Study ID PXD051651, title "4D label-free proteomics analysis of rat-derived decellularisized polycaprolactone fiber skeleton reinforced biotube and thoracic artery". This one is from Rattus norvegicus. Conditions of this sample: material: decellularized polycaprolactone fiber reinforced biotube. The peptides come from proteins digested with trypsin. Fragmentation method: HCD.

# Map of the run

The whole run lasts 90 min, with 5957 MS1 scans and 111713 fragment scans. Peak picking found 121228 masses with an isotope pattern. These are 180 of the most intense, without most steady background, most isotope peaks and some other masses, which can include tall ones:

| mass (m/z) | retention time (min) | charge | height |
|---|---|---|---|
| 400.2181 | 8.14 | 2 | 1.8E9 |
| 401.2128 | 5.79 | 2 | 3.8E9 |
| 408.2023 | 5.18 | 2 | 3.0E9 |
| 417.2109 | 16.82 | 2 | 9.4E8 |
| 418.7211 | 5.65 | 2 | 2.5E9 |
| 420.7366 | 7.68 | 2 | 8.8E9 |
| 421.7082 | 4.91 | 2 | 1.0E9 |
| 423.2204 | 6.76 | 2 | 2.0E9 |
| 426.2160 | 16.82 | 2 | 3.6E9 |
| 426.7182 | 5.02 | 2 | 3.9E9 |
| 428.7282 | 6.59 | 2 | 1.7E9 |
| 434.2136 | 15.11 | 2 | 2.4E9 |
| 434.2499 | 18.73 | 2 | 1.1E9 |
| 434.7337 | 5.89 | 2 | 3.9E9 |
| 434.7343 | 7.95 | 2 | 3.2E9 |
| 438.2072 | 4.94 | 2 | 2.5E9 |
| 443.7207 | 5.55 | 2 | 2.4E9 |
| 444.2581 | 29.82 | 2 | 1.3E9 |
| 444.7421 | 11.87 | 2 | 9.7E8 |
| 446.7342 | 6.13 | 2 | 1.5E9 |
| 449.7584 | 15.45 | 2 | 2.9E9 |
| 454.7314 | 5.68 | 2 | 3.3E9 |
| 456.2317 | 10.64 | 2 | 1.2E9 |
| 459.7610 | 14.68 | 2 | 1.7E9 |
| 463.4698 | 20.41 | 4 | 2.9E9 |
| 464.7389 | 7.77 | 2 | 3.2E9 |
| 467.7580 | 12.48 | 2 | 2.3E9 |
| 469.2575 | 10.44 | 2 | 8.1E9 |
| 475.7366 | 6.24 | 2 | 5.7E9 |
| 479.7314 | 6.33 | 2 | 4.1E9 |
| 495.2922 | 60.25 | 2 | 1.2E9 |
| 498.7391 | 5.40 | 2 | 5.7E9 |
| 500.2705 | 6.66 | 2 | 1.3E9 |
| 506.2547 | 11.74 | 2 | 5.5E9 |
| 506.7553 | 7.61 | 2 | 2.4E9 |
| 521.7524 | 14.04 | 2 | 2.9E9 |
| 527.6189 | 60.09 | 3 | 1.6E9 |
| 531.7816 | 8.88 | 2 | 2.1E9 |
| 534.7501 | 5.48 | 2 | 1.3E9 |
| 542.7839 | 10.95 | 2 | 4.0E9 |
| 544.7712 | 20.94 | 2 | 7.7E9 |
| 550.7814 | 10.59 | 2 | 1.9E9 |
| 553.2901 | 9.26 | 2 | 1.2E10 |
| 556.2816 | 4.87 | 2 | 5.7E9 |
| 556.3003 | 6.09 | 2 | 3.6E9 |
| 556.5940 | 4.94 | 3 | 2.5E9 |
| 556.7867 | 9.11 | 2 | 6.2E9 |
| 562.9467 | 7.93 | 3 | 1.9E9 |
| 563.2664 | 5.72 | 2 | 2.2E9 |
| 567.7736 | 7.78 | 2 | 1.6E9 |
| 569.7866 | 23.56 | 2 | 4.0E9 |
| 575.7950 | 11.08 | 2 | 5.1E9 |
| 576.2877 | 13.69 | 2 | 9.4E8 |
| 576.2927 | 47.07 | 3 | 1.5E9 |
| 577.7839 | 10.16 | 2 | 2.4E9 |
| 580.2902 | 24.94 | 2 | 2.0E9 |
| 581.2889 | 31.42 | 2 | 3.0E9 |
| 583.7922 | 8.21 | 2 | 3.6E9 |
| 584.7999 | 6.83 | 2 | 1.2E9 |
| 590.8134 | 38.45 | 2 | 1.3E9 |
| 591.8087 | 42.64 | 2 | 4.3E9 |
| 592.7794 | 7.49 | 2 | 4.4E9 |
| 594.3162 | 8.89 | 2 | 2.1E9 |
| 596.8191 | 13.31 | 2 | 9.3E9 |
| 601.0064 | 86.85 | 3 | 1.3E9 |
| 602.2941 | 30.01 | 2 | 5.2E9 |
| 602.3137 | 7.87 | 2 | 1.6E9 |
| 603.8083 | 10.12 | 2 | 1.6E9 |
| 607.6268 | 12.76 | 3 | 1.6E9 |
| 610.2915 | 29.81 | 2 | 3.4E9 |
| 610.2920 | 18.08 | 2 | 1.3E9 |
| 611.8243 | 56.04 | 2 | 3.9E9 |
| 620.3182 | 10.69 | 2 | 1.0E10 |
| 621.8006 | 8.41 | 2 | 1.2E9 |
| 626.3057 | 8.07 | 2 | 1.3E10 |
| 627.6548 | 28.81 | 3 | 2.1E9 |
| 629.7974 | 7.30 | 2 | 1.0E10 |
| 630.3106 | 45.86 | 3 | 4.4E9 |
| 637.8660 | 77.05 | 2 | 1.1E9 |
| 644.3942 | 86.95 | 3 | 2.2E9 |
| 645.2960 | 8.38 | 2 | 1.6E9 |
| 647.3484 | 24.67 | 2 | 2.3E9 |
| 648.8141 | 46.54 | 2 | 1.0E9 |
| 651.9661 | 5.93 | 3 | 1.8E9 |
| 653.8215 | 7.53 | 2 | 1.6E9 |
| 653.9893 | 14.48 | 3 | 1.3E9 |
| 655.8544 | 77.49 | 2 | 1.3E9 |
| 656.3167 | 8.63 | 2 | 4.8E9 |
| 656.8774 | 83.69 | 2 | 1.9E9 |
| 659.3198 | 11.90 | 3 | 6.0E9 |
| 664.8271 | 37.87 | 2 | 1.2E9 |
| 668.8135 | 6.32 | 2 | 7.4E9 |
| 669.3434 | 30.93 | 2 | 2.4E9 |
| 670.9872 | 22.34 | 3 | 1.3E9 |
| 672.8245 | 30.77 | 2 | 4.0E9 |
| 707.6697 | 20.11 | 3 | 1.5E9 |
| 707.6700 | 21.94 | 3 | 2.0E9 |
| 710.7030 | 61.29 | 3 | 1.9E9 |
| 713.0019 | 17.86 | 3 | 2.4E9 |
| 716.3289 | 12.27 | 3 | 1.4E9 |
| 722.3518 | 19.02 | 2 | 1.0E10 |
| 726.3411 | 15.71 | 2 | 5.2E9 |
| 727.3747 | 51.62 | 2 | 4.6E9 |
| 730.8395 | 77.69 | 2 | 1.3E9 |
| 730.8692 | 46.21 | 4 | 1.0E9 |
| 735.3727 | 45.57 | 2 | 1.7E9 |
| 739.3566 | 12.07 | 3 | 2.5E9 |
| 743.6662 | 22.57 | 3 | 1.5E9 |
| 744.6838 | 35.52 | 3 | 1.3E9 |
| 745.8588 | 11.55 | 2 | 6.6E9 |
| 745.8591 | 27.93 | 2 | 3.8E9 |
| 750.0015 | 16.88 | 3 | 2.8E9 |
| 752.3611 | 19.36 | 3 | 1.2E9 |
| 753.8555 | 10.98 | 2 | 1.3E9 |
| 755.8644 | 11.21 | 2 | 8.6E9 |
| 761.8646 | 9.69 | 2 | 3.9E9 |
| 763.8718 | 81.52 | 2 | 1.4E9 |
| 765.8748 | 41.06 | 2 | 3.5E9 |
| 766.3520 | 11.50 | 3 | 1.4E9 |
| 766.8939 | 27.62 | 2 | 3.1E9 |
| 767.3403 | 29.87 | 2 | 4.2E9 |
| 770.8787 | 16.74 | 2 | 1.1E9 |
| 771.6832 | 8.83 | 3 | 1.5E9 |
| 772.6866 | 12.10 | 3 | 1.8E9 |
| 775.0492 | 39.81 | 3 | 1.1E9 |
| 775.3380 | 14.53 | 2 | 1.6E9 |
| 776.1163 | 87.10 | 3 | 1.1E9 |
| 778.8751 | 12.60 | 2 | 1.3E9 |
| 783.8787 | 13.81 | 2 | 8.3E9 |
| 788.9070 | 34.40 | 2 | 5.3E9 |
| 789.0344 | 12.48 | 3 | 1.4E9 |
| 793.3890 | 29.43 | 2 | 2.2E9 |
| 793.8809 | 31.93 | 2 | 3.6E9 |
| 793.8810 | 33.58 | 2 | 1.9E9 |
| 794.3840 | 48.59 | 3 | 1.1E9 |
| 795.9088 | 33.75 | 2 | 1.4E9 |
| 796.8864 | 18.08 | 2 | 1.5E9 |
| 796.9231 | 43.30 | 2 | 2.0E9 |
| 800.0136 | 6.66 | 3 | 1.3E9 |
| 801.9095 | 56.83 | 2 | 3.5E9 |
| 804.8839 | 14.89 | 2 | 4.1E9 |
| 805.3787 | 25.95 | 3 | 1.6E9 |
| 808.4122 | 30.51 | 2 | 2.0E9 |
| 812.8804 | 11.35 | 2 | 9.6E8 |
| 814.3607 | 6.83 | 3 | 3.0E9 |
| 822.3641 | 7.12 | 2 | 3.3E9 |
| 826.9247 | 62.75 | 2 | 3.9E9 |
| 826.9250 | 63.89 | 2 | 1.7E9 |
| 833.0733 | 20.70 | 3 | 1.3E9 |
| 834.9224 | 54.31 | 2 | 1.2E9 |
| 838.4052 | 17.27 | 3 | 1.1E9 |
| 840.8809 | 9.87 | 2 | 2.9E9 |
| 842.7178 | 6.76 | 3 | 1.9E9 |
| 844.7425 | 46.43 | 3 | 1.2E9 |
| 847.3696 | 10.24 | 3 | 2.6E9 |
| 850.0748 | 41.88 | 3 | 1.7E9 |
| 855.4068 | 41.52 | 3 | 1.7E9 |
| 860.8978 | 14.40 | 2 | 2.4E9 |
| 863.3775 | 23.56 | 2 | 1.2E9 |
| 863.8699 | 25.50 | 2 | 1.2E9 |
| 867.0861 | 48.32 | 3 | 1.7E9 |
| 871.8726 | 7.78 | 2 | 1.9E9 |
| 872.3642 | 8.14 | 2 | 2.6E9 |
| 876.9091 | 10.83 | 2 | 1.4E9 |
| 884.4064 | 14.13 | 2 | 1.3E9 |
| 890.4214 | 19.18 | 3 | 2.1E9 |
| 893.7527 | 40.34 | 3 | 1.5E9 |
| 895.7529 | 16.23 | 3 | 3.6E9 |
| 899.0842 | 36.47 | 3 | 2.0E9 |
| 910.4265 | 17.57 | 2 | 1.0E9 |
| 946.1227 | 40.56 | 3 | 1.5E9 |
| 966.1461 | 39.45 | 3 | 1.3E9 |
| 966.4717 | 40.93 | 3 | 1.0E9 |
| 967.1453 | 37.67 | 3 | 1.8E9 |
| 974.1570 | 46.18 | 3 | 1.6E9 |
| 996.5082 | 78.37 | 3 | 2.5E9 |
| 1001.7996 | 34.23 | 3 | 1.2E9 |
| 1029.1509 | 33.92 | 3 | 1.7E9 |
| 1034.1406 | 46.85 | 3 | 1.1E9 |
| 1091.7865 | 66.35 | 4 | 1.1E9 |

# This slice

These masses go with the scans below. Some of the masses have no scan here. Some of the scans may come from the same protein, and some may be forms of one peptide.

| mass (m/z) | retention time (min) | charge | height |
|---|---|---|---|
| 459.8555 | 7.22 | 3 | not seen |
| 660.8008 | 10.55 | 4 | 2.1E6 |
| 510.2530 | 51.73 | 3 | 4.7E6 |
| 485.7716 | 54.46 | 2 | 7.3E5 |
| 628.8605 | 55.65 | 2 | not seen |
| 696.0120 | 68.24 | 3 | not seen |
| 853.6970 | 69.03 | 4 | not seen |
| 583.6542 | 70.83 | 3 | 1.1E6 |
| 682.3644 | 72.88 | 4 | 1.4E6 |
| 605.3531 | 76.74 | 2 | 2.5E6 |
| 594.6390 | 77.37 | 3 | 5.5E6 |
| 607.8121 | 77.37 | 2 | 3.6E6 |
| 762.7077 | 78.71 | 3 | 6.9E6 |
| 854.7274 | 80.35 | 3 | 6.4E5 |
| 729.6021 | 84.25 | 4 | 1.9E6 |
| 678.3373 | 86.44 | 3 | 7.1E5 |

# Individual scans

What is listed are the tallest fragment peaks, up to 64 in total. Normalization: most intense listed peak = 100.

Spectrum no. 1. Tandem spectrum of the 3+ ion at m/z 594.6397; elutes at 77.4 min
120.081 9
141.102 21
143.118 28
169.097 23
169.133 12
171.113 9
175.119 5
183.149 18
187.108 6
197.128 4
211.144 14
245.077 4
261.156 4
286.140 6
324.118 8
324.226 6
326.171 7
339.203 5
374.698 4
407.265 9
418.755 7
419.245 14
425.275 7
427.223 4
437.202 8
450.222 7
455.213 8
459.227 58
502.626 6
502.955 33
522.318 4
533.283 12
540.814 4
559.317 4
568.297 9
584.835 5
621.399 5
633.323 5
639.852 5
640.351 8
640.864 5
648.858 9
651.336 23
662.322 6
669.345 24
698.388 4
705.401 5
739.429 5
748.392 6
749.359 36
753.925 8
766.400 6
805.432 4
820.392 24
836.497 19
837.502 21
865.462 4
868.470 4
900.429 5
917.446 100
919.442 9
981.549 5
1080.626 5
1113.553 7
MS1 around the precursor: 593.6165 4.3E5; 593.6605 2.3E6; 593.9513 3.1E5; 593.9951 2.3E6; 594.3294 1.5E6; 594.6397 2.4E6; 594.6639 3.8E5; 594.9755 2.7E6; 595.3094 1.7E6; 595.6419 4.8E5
Assignment: EDPLLTPVPASENPFR - 99%
Assignments: 120.08 immonium F, 141.10 int(PA-CO), 169.10 int(PA), 169.13 int(PV-CO), 175.12 y1, 183.15 int(PL-CO), 197.13 int(PV), 211.14 int(PL), 245.08 b2, 324.12 b3-H2O, 324.23 int(PLL), 326.17 int(DPL), 419.25 y3, 425.28 int(PLLT), 437.20 b4-H2O, 450.22 y8-H2O^2, 455.21 b4, 459.23 y8^2, 533.28 y4, 568.30 b5, 621.40 int(PLLTPV), 651.34 b6-H2O, 662.32 y5, 669.35 b6, 748.39 b7-H2O, 749.36 y6, 766.40 b7, 820.39 y7, 865.46 b8, 900.43 y8-NH3, 917.45 y8, 1113.55 y10

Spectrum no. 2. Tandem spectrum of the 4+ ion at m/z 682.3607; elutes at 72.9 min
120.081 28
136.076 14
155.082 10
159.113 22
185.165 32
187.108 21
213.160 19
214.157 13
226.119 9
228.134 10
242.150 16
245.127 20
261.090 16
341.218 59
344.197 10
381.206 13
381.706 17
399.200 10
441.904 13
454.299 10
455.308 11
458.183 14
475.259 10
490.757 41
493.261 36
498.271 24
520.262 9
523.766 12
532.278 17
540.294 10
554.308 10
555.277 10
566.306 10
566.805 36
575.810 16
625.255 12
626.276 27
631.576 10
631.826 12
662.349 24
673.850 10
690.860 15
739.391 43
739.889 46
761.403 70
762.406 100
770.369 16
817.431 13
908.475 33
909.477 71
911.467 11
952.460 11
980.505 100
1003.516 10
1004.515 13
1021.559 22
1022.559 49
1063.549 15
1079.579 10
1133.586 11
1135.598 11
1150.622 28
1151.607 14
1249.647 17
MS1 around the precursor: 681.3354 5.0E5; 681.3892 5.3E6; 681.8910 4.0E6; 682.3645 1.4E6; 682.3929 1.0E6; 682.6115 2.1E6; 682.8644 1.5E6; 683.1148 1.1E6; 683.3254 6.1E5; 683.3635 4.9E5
Assignment: VSPLRPLEENNPGPFVPISQHGWR - 90%
Assignments: 120.08 immonium F, 159.11 a2, 187.11 b2, 344.20 int(PFV), 399.20 int(PGPF), 441.90 y11^3, 490.76 y8^2, 493.26 y13^3, 498.27 int(PGPFV), 540.29 y9^2, 555.28 y4, 662.35 y11^2, 673.85 b12^2, 690.86 y12^2, 739.39 y13^2, 739.89 y13^2 isotope, 770.37 y6, 909.48 precursor^3, 980.51 y8, 1021.56 b9, 1022.56 b19^2, 1079.58 y9, 1135.60 b10, 1249.65 b11

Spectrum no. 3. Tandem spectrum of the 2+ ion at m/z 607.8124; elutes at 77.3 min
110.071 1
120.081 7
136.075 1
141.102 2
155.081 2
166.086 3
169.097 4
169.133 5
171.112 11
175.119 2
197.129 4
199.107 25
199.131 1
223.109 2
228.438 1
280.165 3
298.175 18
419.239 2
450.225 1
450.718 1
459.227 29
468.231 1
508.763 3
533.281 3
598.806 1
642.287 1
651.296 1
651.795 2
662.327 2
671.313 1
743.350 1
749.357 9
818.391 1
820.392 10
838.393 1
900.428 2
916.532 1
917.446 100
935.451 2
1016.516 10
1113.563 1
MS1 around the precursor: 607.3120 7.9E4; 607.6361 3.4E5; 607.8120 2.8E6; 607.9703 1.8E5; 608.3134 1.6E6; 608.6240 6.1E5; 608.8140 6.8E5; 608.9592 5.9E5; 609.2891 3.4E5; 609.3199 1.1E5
Compared with scan 1, the neutral mass is about 567.29 Da lighter. The two peak together, so the shorter may have broken off the longer in the ion source. The peaks in common include that scan's y3, y4, y5, y6, y7, y8, y8^2 and y10. Shifted by that mass: scan 1's b7 to 199.11 (b2 here), b8 to 298.18 (b3 here).
Assignment: TPVPASENPFR - 99%
Assignments: 120.08 immonium F, 141.10 int(PA-CO), 169.10 int(PA), 169.13 int(PV-CO), 171.11 a2, 175.12 y1, 197.13 int(PV), 199.11 b2, 280.17 b3-H2O, 298.18 b3, 419.24 y3, 450.23 y8-H2O^2, 450.72 y8-NH3^2, 459.23 y8^2, 508.76 y9^2, 533.28 y4, 598.81 precursor-H2O^2, 662.33 y5, 749.36 y6, 820.39 y7, 900.43 y8-NH3, 917.45 y8, 1016.52 y9, 1113.56 y10

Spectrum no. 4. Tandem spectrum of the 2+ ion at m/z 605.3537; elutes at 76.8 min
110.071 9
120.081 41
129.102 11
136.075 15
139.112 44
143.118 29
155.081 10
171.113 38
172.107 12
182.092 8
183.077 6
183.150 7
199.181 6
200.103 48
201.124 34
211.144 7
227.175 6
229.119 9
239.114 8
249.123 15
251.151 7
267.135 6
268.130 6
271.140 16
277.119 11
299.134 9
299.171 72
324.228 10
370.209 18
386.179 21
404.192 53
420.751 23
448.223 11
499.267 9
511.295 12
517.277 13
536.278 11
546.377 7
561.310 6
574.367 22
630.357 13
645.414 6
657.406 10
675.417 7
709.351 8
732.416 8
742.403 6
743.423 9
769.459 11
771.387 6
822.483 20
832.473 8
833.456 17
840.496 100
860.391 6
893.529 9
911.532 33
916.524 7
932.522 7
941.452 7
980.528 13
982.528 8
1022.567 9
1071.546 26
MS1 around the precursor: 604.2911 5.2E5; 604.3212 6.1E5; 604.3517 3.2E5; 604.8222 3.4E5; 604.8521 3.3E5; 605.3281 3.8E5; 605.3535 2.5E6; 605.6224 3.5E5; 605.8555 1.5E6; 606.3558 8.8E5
Assignment: VAQAPLLIHTF - 99%
Assignments: 110.07 immonium H, 120.08 immonium F, 143.12 a2, 171.11 b2, 172.11 int(AQ-CO), 183.15 int(PL-CO), 199.18 int(LL-CO), 200.10 int(AQ), 211.14 int(PL), 227.18 int(LL), 239.11 int(HT), 249.12 y2-H2O, 251.15 int(IH), 267.14 y2, 271.14 int(AQA), 299.17 b3, 324.23 int(PLL), 370.21 b4, 386.18 y3-H2O, 404.19 y3, 420.75 y7^2, 499.27 y4-H2O, 511.30 y9-H2O^2, 517.28 y4, 574.37 int(PLLIH), 630.36 y5, 675.42 b7-H2O, 822.48 y7-H2O, 840.50 y7, 893.53 y8-H2O, 911.53 y8, 1022.57 y9-NH3

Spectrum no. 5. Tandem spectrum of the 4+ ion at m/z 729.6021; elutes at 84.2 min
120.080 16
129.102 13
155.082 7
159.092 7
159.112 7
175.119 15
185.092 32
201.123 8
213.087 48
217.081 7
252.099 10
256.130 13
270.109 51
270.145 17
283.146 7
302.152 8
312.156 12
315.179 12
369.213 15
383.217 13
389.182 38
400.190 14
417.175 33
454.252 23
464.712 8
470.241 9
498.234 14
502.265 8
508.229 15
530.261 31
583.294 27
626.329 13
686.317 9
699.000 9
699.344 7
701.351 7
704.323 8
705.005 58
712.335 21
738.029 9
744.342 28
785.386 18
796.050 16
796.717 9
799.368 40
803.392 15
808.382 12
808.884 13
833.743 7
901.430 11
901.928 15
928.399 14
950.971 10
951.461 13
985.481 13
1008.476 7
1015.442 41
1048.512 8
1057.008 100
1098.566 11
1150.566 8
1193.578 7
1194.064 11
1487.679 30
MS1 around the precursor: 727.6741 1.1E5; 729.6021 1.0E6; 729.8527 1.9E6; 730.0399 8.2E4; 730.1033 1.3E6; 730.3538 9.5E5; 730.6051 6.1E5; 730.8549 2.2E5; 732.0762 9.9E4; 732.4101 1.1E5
Assignment: DPGFLSSVPDVWKPDFISESEEAAHR - 99%
Assignments: 120.08 immonium F, 155.08 int(PG), 159.09 immonium W, 175.12 y1, 185.09 a2, 201.12 int(LS), 213.09 b2, 217.08 int(SE), 252.10 b3-H2O, 270.11 b3, 283.15 y5-H2O^2, 302.15 int(PGF), 312.16 int(VPD), 315.18 int(WK), 383.22 y3, 389.18 a4, 400.19 y7^2, 417.18 b4, 454.25 y4, 464.71 y8^2, 498.23 int(PDVW), 502.27 a5, 508.23 y9^2, 530.26 b5, 583.29 y5, 626.33 int(PDVWK), 686.32 b7-H2O, 704.32 b7, 705.01 y18^3, 712.34 y6, 738.03 y19^3, 744.34 y13^2, 785.39 b8-H2O, 796.05 y21^3, 799.37 y7, 803.39 b8, 808.38 y14^2, 808.88 y14^2 isotope, 833.74 y22^3, 901.43 y15^2, 901.93 y15^2 isotope, 950.97 b17^2, 985.48 b18-H2O^2, 1008.48 y17^2, 1015.44 y9, 1057.01 y18^2, 1193.58 y21^2, 1487.68 y13

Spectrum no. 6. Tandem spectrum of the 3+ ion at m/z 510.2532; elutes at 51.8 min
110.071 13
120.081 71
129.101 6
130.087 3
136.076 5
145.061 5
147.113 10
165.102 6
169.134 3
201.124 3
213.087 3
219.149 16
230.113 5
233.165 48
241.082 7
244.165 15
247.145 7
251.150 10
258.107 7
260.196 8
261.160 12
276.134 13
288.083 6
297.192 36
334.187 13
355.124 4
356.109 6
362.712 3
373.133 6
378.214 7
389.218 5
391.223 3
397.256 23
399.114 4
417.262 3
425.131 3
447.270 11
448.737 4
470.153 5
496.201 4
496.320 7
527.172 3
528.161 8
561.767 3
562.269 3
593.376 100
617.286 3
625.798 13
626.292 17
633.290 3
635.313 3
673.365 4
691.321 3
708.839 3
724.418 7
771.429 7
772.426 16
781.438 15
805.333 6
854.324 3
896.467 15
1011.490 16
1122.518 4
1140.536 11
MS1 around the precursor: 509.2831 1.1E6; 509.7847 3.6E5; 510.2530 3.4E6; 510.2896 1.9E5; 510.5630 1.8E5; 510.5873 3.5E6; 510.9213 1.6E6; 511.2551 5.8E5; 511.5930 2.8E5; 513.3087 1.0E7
Assignment: LFQEDN[Deamidated]GMPVHLK - 99%
Assignments: 110.07 immonium H, 120.08 immonium F, 129.10 y1-H2O, 130.09 y1-NH3, 147.11 y1, 230.11 int(QE-CO), 233.17 a2, 251.15 int(HL), 258.11 int(QE), 260.20 y2, 261.16 b2, 276.13 int(FQ), 288.08 int(DN[Deamidated]G), 297.19 y5^2, 334.19 int(PVH), 355.12 int(QED-H2O), 362.71 y6^2, 373.13 int(QED), 389.22 b3, 391.22 y7^2, 397.26 y3, 447.27 int(PVHL), 448.74 y8^2, 496.32 y4, 561.77 y10-H2O^2, 562.27 y10-H2O^2 isotope, 593.38 y5, 625.80 y11-H2O^2, 626.29 y11-NH3^2, 633.29 b5, 724.42 y6, 781.44 y7, 805.33 b7, 896.47 y8, 1011.49 y9, 1122.52 y10-H2O, 1140.54 y10

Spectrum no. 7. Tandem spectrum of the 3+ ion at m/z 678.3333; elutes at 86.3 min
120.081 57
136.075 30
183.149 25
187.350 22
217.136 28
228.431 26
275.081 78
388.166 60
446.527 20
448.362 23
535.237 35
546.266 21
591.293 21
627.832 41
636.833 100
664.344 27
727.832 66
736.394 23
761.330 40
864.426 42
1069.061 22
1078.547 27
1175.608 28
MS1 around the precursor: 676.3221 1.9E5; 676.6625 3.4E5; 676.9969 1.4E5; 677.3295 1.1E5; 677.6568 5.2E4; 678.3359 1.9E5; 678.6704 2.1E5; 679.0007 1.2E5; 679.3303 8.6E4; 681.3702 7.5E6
Assignment: NC[Carbamidomethyl]LFPEPPTIEAPC[Carbamidomethyl]FLK - 99%
Assignments: 120.08 immonium F, 275.08 b2, 388.17 b3, 535.24 b4, 627.83 y11-H2O^2, 636.83 y11^2, 664.34 y5, 761.33 b6, 864.43 y7, 1078.55 y9, 1175.61 y10

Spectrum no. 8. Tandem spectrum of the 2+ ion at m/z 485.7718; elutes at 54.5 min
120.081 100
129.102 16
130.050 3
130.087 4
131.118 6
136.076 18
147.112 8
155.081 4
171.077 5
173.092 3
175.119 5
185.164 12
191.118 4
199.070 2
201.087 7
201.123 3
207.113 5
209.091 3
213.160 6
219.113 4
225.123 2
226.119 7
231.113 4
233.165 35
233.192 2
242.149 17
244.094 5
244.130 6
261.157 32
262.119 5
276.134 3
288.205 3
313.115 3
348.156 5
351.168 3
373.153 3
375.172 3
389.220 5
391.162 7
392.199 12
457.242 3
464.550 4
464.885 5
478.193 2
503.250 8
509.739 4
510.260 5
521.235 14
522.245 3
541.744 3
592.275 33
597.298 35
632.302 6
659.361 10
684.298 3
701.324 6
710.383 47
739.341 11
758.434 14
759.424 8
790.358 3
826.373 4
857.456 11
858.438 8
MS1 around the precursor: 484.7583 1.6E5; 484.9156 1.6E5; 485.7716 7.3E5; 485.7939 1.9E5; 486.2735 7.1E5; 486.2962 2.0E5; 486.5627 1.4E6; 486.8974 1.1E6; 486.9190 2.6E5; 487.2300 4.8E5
Assignment: LFISSTFR - 80%; else another sequence or form - 20%
Assignments: 120.08 immonium F, 175.12 y1, 201.12 int(IS), 233.17 a2, 261.16 b2, 510.26 y4, 597.30 y5, 710.38 y6, 857.46 y7
Apparently also in the isolation window: IQFNESFAEMNK [z=3] - 147.11 y1, 242.15 b2, 389.22 b3, 392.20 y3, 521.24 y4, 592.28 y5, 632.30 b5, 739.34 y6, 826.37 y7

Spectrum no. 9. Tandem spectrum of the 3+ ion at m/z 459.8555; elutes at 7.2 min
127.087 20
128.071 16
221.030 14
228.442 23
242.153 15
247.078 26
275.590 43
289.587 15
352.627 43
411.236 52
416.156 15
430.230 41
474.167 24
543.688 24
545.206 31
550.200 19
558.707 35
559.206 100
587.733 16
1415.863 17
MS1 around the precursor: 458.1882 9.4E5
Assignment: none found

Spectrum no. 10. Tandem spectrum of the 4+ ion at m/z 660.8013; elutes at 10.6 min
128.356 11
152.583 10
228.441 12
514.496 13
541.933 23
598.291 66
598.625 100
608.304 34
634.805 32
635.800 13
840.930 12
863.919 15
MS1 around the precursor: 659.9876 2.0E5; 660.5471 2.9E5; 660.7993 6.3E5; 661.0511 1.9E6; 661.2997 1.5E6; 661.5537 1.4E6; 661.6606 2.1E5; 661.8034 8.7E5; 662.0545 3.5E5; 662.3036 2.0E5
Assignment: unknown

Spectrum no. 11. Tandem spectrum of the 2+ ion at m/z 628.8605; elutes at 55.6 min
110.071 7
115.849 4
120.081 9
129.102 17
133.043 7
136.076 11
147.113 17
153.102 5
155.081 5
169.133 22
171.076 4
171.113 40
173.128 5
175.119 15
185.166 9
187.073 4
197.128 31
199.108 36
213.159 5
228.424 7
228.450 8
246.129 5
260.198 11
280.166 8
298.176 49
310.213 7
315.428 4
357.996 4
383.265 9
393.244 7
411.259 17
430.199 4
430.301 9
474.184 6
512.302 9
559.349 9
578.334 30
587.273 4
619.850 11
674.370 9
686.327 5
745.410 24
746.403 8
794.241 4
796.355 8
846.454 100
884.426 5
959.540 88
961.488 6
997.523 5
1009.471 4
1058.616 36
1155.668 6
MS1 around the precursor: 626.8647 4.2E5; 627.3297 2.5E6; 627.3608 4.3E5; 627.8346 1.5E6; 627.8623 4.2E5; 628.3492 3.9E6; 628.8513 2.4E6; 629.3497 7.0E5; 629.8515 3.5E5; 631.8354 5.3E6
Assignment: TPVLTADEGILK - 99%
Assignments: 129.10 y1-H2O, 147.11 y1, 169.13 int(PV-CO), 171.11 a2, 185.17 int(VL-CO), 187.07 int(AD), 197.13 int(PV), 199.11 b2, 213.16 int(VL), 260.20 y2, 280.17 b3-H2O, 298.18 b3, 310.21 int(PVL), 383.27 a4, 393.24 b4-H2O, 411.26 b4, 430.30 y4, 512.30 b5, 559.35 y5, 578.33 y11^2, 619.85 precursor-H2O^2, 674.37 y6, 745.41 y7, 846.45 y8, 884.43 b9, 959.54 y9, 997.52 b10, 1058.62 y10, 1155.67 y11

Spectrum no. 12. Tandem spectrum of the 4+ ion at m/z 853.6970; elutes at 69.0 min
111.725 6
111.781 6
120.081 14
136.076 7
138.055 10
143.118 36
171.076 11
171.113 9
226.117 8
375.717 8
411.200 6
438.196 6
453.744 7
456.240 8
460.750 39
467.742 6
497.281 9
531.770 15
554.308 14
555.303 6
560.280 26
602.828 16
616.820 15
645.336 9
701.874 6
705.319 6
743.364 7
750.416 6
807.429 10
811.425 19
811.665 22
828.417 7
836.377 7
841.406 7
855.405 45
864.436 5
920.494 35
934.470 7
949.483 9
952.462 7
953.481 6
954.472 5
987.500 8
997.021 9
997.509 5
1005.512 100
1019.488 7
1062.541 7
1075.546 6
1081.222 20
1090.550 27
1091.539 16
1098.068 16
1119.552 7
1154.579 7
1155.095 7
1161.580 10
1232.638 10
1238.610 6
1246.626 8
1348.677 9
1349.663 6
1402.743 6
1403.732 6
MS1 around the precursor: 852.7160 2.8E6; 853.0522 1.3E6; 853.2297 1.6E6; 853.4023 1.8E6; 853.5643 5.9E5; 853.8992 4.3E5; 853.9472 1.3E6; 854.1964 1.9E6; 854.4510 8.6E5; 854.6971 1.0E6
Assignment: unknown

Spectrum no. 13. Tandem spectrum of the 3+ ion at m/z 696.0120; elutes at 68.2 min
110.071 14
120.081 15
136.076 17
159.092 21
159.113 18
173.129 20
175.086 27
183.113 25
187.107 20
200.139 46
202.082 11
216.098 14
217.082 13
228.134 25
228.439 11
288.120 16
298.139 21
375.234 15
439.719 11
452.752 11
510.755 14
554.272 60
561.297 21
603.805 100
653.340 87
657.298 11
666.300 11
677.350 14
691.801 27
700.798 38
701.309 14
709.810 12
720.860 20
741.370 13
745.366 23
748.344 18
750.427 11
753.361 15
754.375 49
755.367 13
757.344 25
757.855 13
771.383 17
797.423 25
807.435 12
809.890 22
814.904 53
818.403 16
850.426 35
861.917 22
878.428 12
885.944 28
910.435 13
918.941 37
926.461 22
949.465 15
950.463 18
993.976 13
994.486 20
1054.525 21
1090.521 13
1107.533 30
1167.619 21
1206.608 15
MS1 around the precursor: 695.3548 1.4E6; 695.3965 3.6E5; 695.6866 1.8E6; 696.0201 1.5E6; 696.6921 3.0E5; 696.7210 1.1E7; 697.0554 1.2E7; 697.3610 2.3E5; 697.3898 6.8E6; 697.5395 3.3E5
Assignment: VSEAASTSWLQEHVADLSR - 99%
Assignments: 110.07 immonium H, 159.09 immonium W, 159.11 a2, 187.11 b2, 288.12 int(SEA), 298.14 b3-H2O, 375.23 y3, 561.30 y5, 677.35 y11^2, 720.86 y12^2, 754.38 b14-H2O^2, 771.38 y13^2, 797.42 y7, 814.90 y14^2, 850.43 y15^2, 885.94 y16^2, 926.46 y8, 950.46 y17^2, 993.98 y18^2, 994.49 y18^2 isotope, 1054.53 y9, 1167.62 y10

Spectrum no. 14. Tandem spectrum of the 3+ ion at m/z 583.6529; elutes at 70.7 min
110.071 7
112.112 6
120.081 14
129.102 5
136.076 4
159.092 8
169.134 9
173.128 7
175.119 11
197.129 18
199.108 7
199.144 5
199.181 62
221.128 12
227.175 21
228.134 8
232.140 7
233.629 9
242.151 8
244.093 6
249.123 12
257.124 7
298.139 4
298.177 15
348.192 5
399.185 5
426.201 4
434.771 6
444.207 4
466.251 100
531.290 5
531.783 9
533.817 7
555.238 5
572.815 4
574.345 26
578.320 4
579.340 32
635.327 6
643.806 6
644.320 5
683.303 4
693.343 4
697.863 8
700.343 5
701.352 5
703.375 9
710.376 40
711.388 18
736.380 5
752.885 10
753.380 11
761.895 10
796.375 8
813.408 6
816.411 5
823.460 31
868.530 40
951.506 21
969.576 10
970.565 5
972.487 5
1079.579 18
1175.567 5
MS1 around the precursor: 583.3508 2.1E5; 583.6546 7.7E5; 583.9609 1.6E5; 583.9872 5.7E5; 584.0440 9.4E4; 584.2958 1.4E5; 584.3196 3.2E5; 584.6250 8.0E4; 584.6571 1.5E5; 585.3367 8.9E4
Assignment: LLQDTVQQLMLPHGR - 99%
Assignments: 110.07 immonium H, 175.12 y1, 199.18 a2, 227.18 b2, 228.13 int(VQ), 232.14 y2, 233.63 y4^2, 242.15 int(LQ), 244.09 int(QD), 257.12 int(QQ), 444.21 int(QDTV), 466.25 y4, 531.78 y9-NH3^2, 579.34 y5, 693.34 y6-NH3, 697.86 y12^2, 710.38 y6, 752.89 y13-H2O^2, 753.38 y13-NH3^2, 761.90 y13^2, 823.46 y7, 1079.58 y9

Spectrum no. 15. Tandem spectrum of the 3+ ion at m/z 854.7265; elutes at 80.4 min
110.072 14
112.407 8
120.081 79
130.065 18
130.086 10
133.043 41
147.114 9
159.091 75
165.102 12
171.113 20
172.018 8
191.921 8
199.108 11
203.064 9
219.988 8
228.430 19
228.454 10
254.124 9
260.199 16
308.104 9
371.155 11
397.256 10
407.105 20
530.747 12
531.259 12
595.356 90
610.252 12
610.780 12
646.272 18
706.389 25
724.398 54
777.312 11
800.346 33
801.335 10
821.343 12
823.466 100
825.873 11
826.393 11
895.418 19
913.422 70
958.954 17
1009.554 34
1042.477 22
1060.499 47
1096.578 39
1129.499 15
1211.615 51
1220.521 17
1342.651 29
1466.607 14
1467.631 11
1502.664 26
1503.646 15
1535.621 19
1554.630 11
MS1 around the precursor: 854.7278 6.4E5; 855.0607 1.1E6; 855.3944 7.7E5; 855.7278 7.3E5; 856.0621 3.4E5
Assignment: TPGTDSSPGLFC[Carbamidomethyl]MDSWVEPTHLK - 98%
Assignments: 110.07 immonium H, 120.08 immonium F, 130.09 y1-NH3, 133.04 immonium C(cam), 147.11 y1, 159.09 immonium W, 171.11 a2, 199.11 b2, 260.20 y2, 308.10 int(FC[Carbamidomethyl]), 371.16 int(PGTD), 397.26 y3, 407.11 int(C[Carbamidomethyl]MD), 595.36 y5, 646.27 b7, 706.39 y6-H2O, 724.40 y6, 800.35 b9, 823.47 y7, 895.42 b10-H2O, 913.42 b10, 958.95 y16^2, 1009.55 y8, 1042.48 b11-H2O, 1060.50 b11, 1096.58 y9, 1211.62 y10, 1220.52 b12, 1342.65 y11, 1466.61 b14, 1502.66 y12, 1535.62 b15-H2O

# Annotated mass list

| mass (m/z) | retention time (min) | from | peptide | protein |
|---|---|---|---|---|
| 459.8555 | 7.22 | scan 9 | not assigned | - |
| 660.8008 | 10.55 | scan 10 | not assigned | - |
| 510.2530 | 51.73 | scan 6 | LFQEDN[Deamidated]GMPVHLK | Cox7a2 |
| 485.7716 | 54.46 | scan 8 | LFISSTFR (uncertain) | Tep1, if the peptide is right |
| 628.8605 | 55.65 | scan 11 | TPVLTADEGILK | Tep1 |
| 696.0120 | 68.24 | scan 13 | VSEAASTSWLQEHVADLSR | Slc30a6 |
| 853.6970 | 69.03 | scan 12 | not assigned | - |
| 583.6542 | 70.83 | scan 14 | LLQDTVQQLMLPHGR | Tep1 |
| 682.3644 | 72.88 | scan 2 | VSPLRPLEENNPGPFVPISQHGWR | Tep1 |
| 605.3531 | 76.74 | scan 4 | VAQAPLLIHTF | Tep1 |
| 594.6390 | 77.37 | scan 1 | EDPLLTPVPASENPFR | Guanine nucleotide-binding protein subunit gamma (A0A9X9ZA26) |
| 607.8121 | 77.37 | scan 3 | TPVPASENPFR | Guanine nucleotide-binding protein subunit gamma (A0A9X9ZA26) |
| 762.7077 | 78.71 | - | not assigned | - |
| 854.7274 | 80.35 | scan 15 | TPGTDSSPGLFC[Carbamidomethyl]MDSWVEPTHLK | Tep1 |
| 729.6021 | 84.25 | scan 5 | DPGFLSSVPDVWKPDFISESEEAAHR | Tep1 |
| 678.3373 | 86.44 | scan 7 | NC[Carbamidomethyl]LFPEPPTIEAPC[Carbamidomethyl]FLK | Tep1 |

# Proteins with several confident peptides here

- Scans 1 and 3: 2 peptides of Guanine nucleotide-binding protein subunit gamma (A0A9X9ZA26). These scans cover residues 47-62 of its 71 residues.
- Scans 2, 4, 5, 7, 11, 14 and 15: 7 peptides of Telomerase protein component 1 (Tep1, O08653). These scans cover residues 148-164, 744-755, 887-910, 1044-1069, 1161-1175, 2103-2113 and 2526-2548 of its 2629 residues. Scan 8 may belong here too.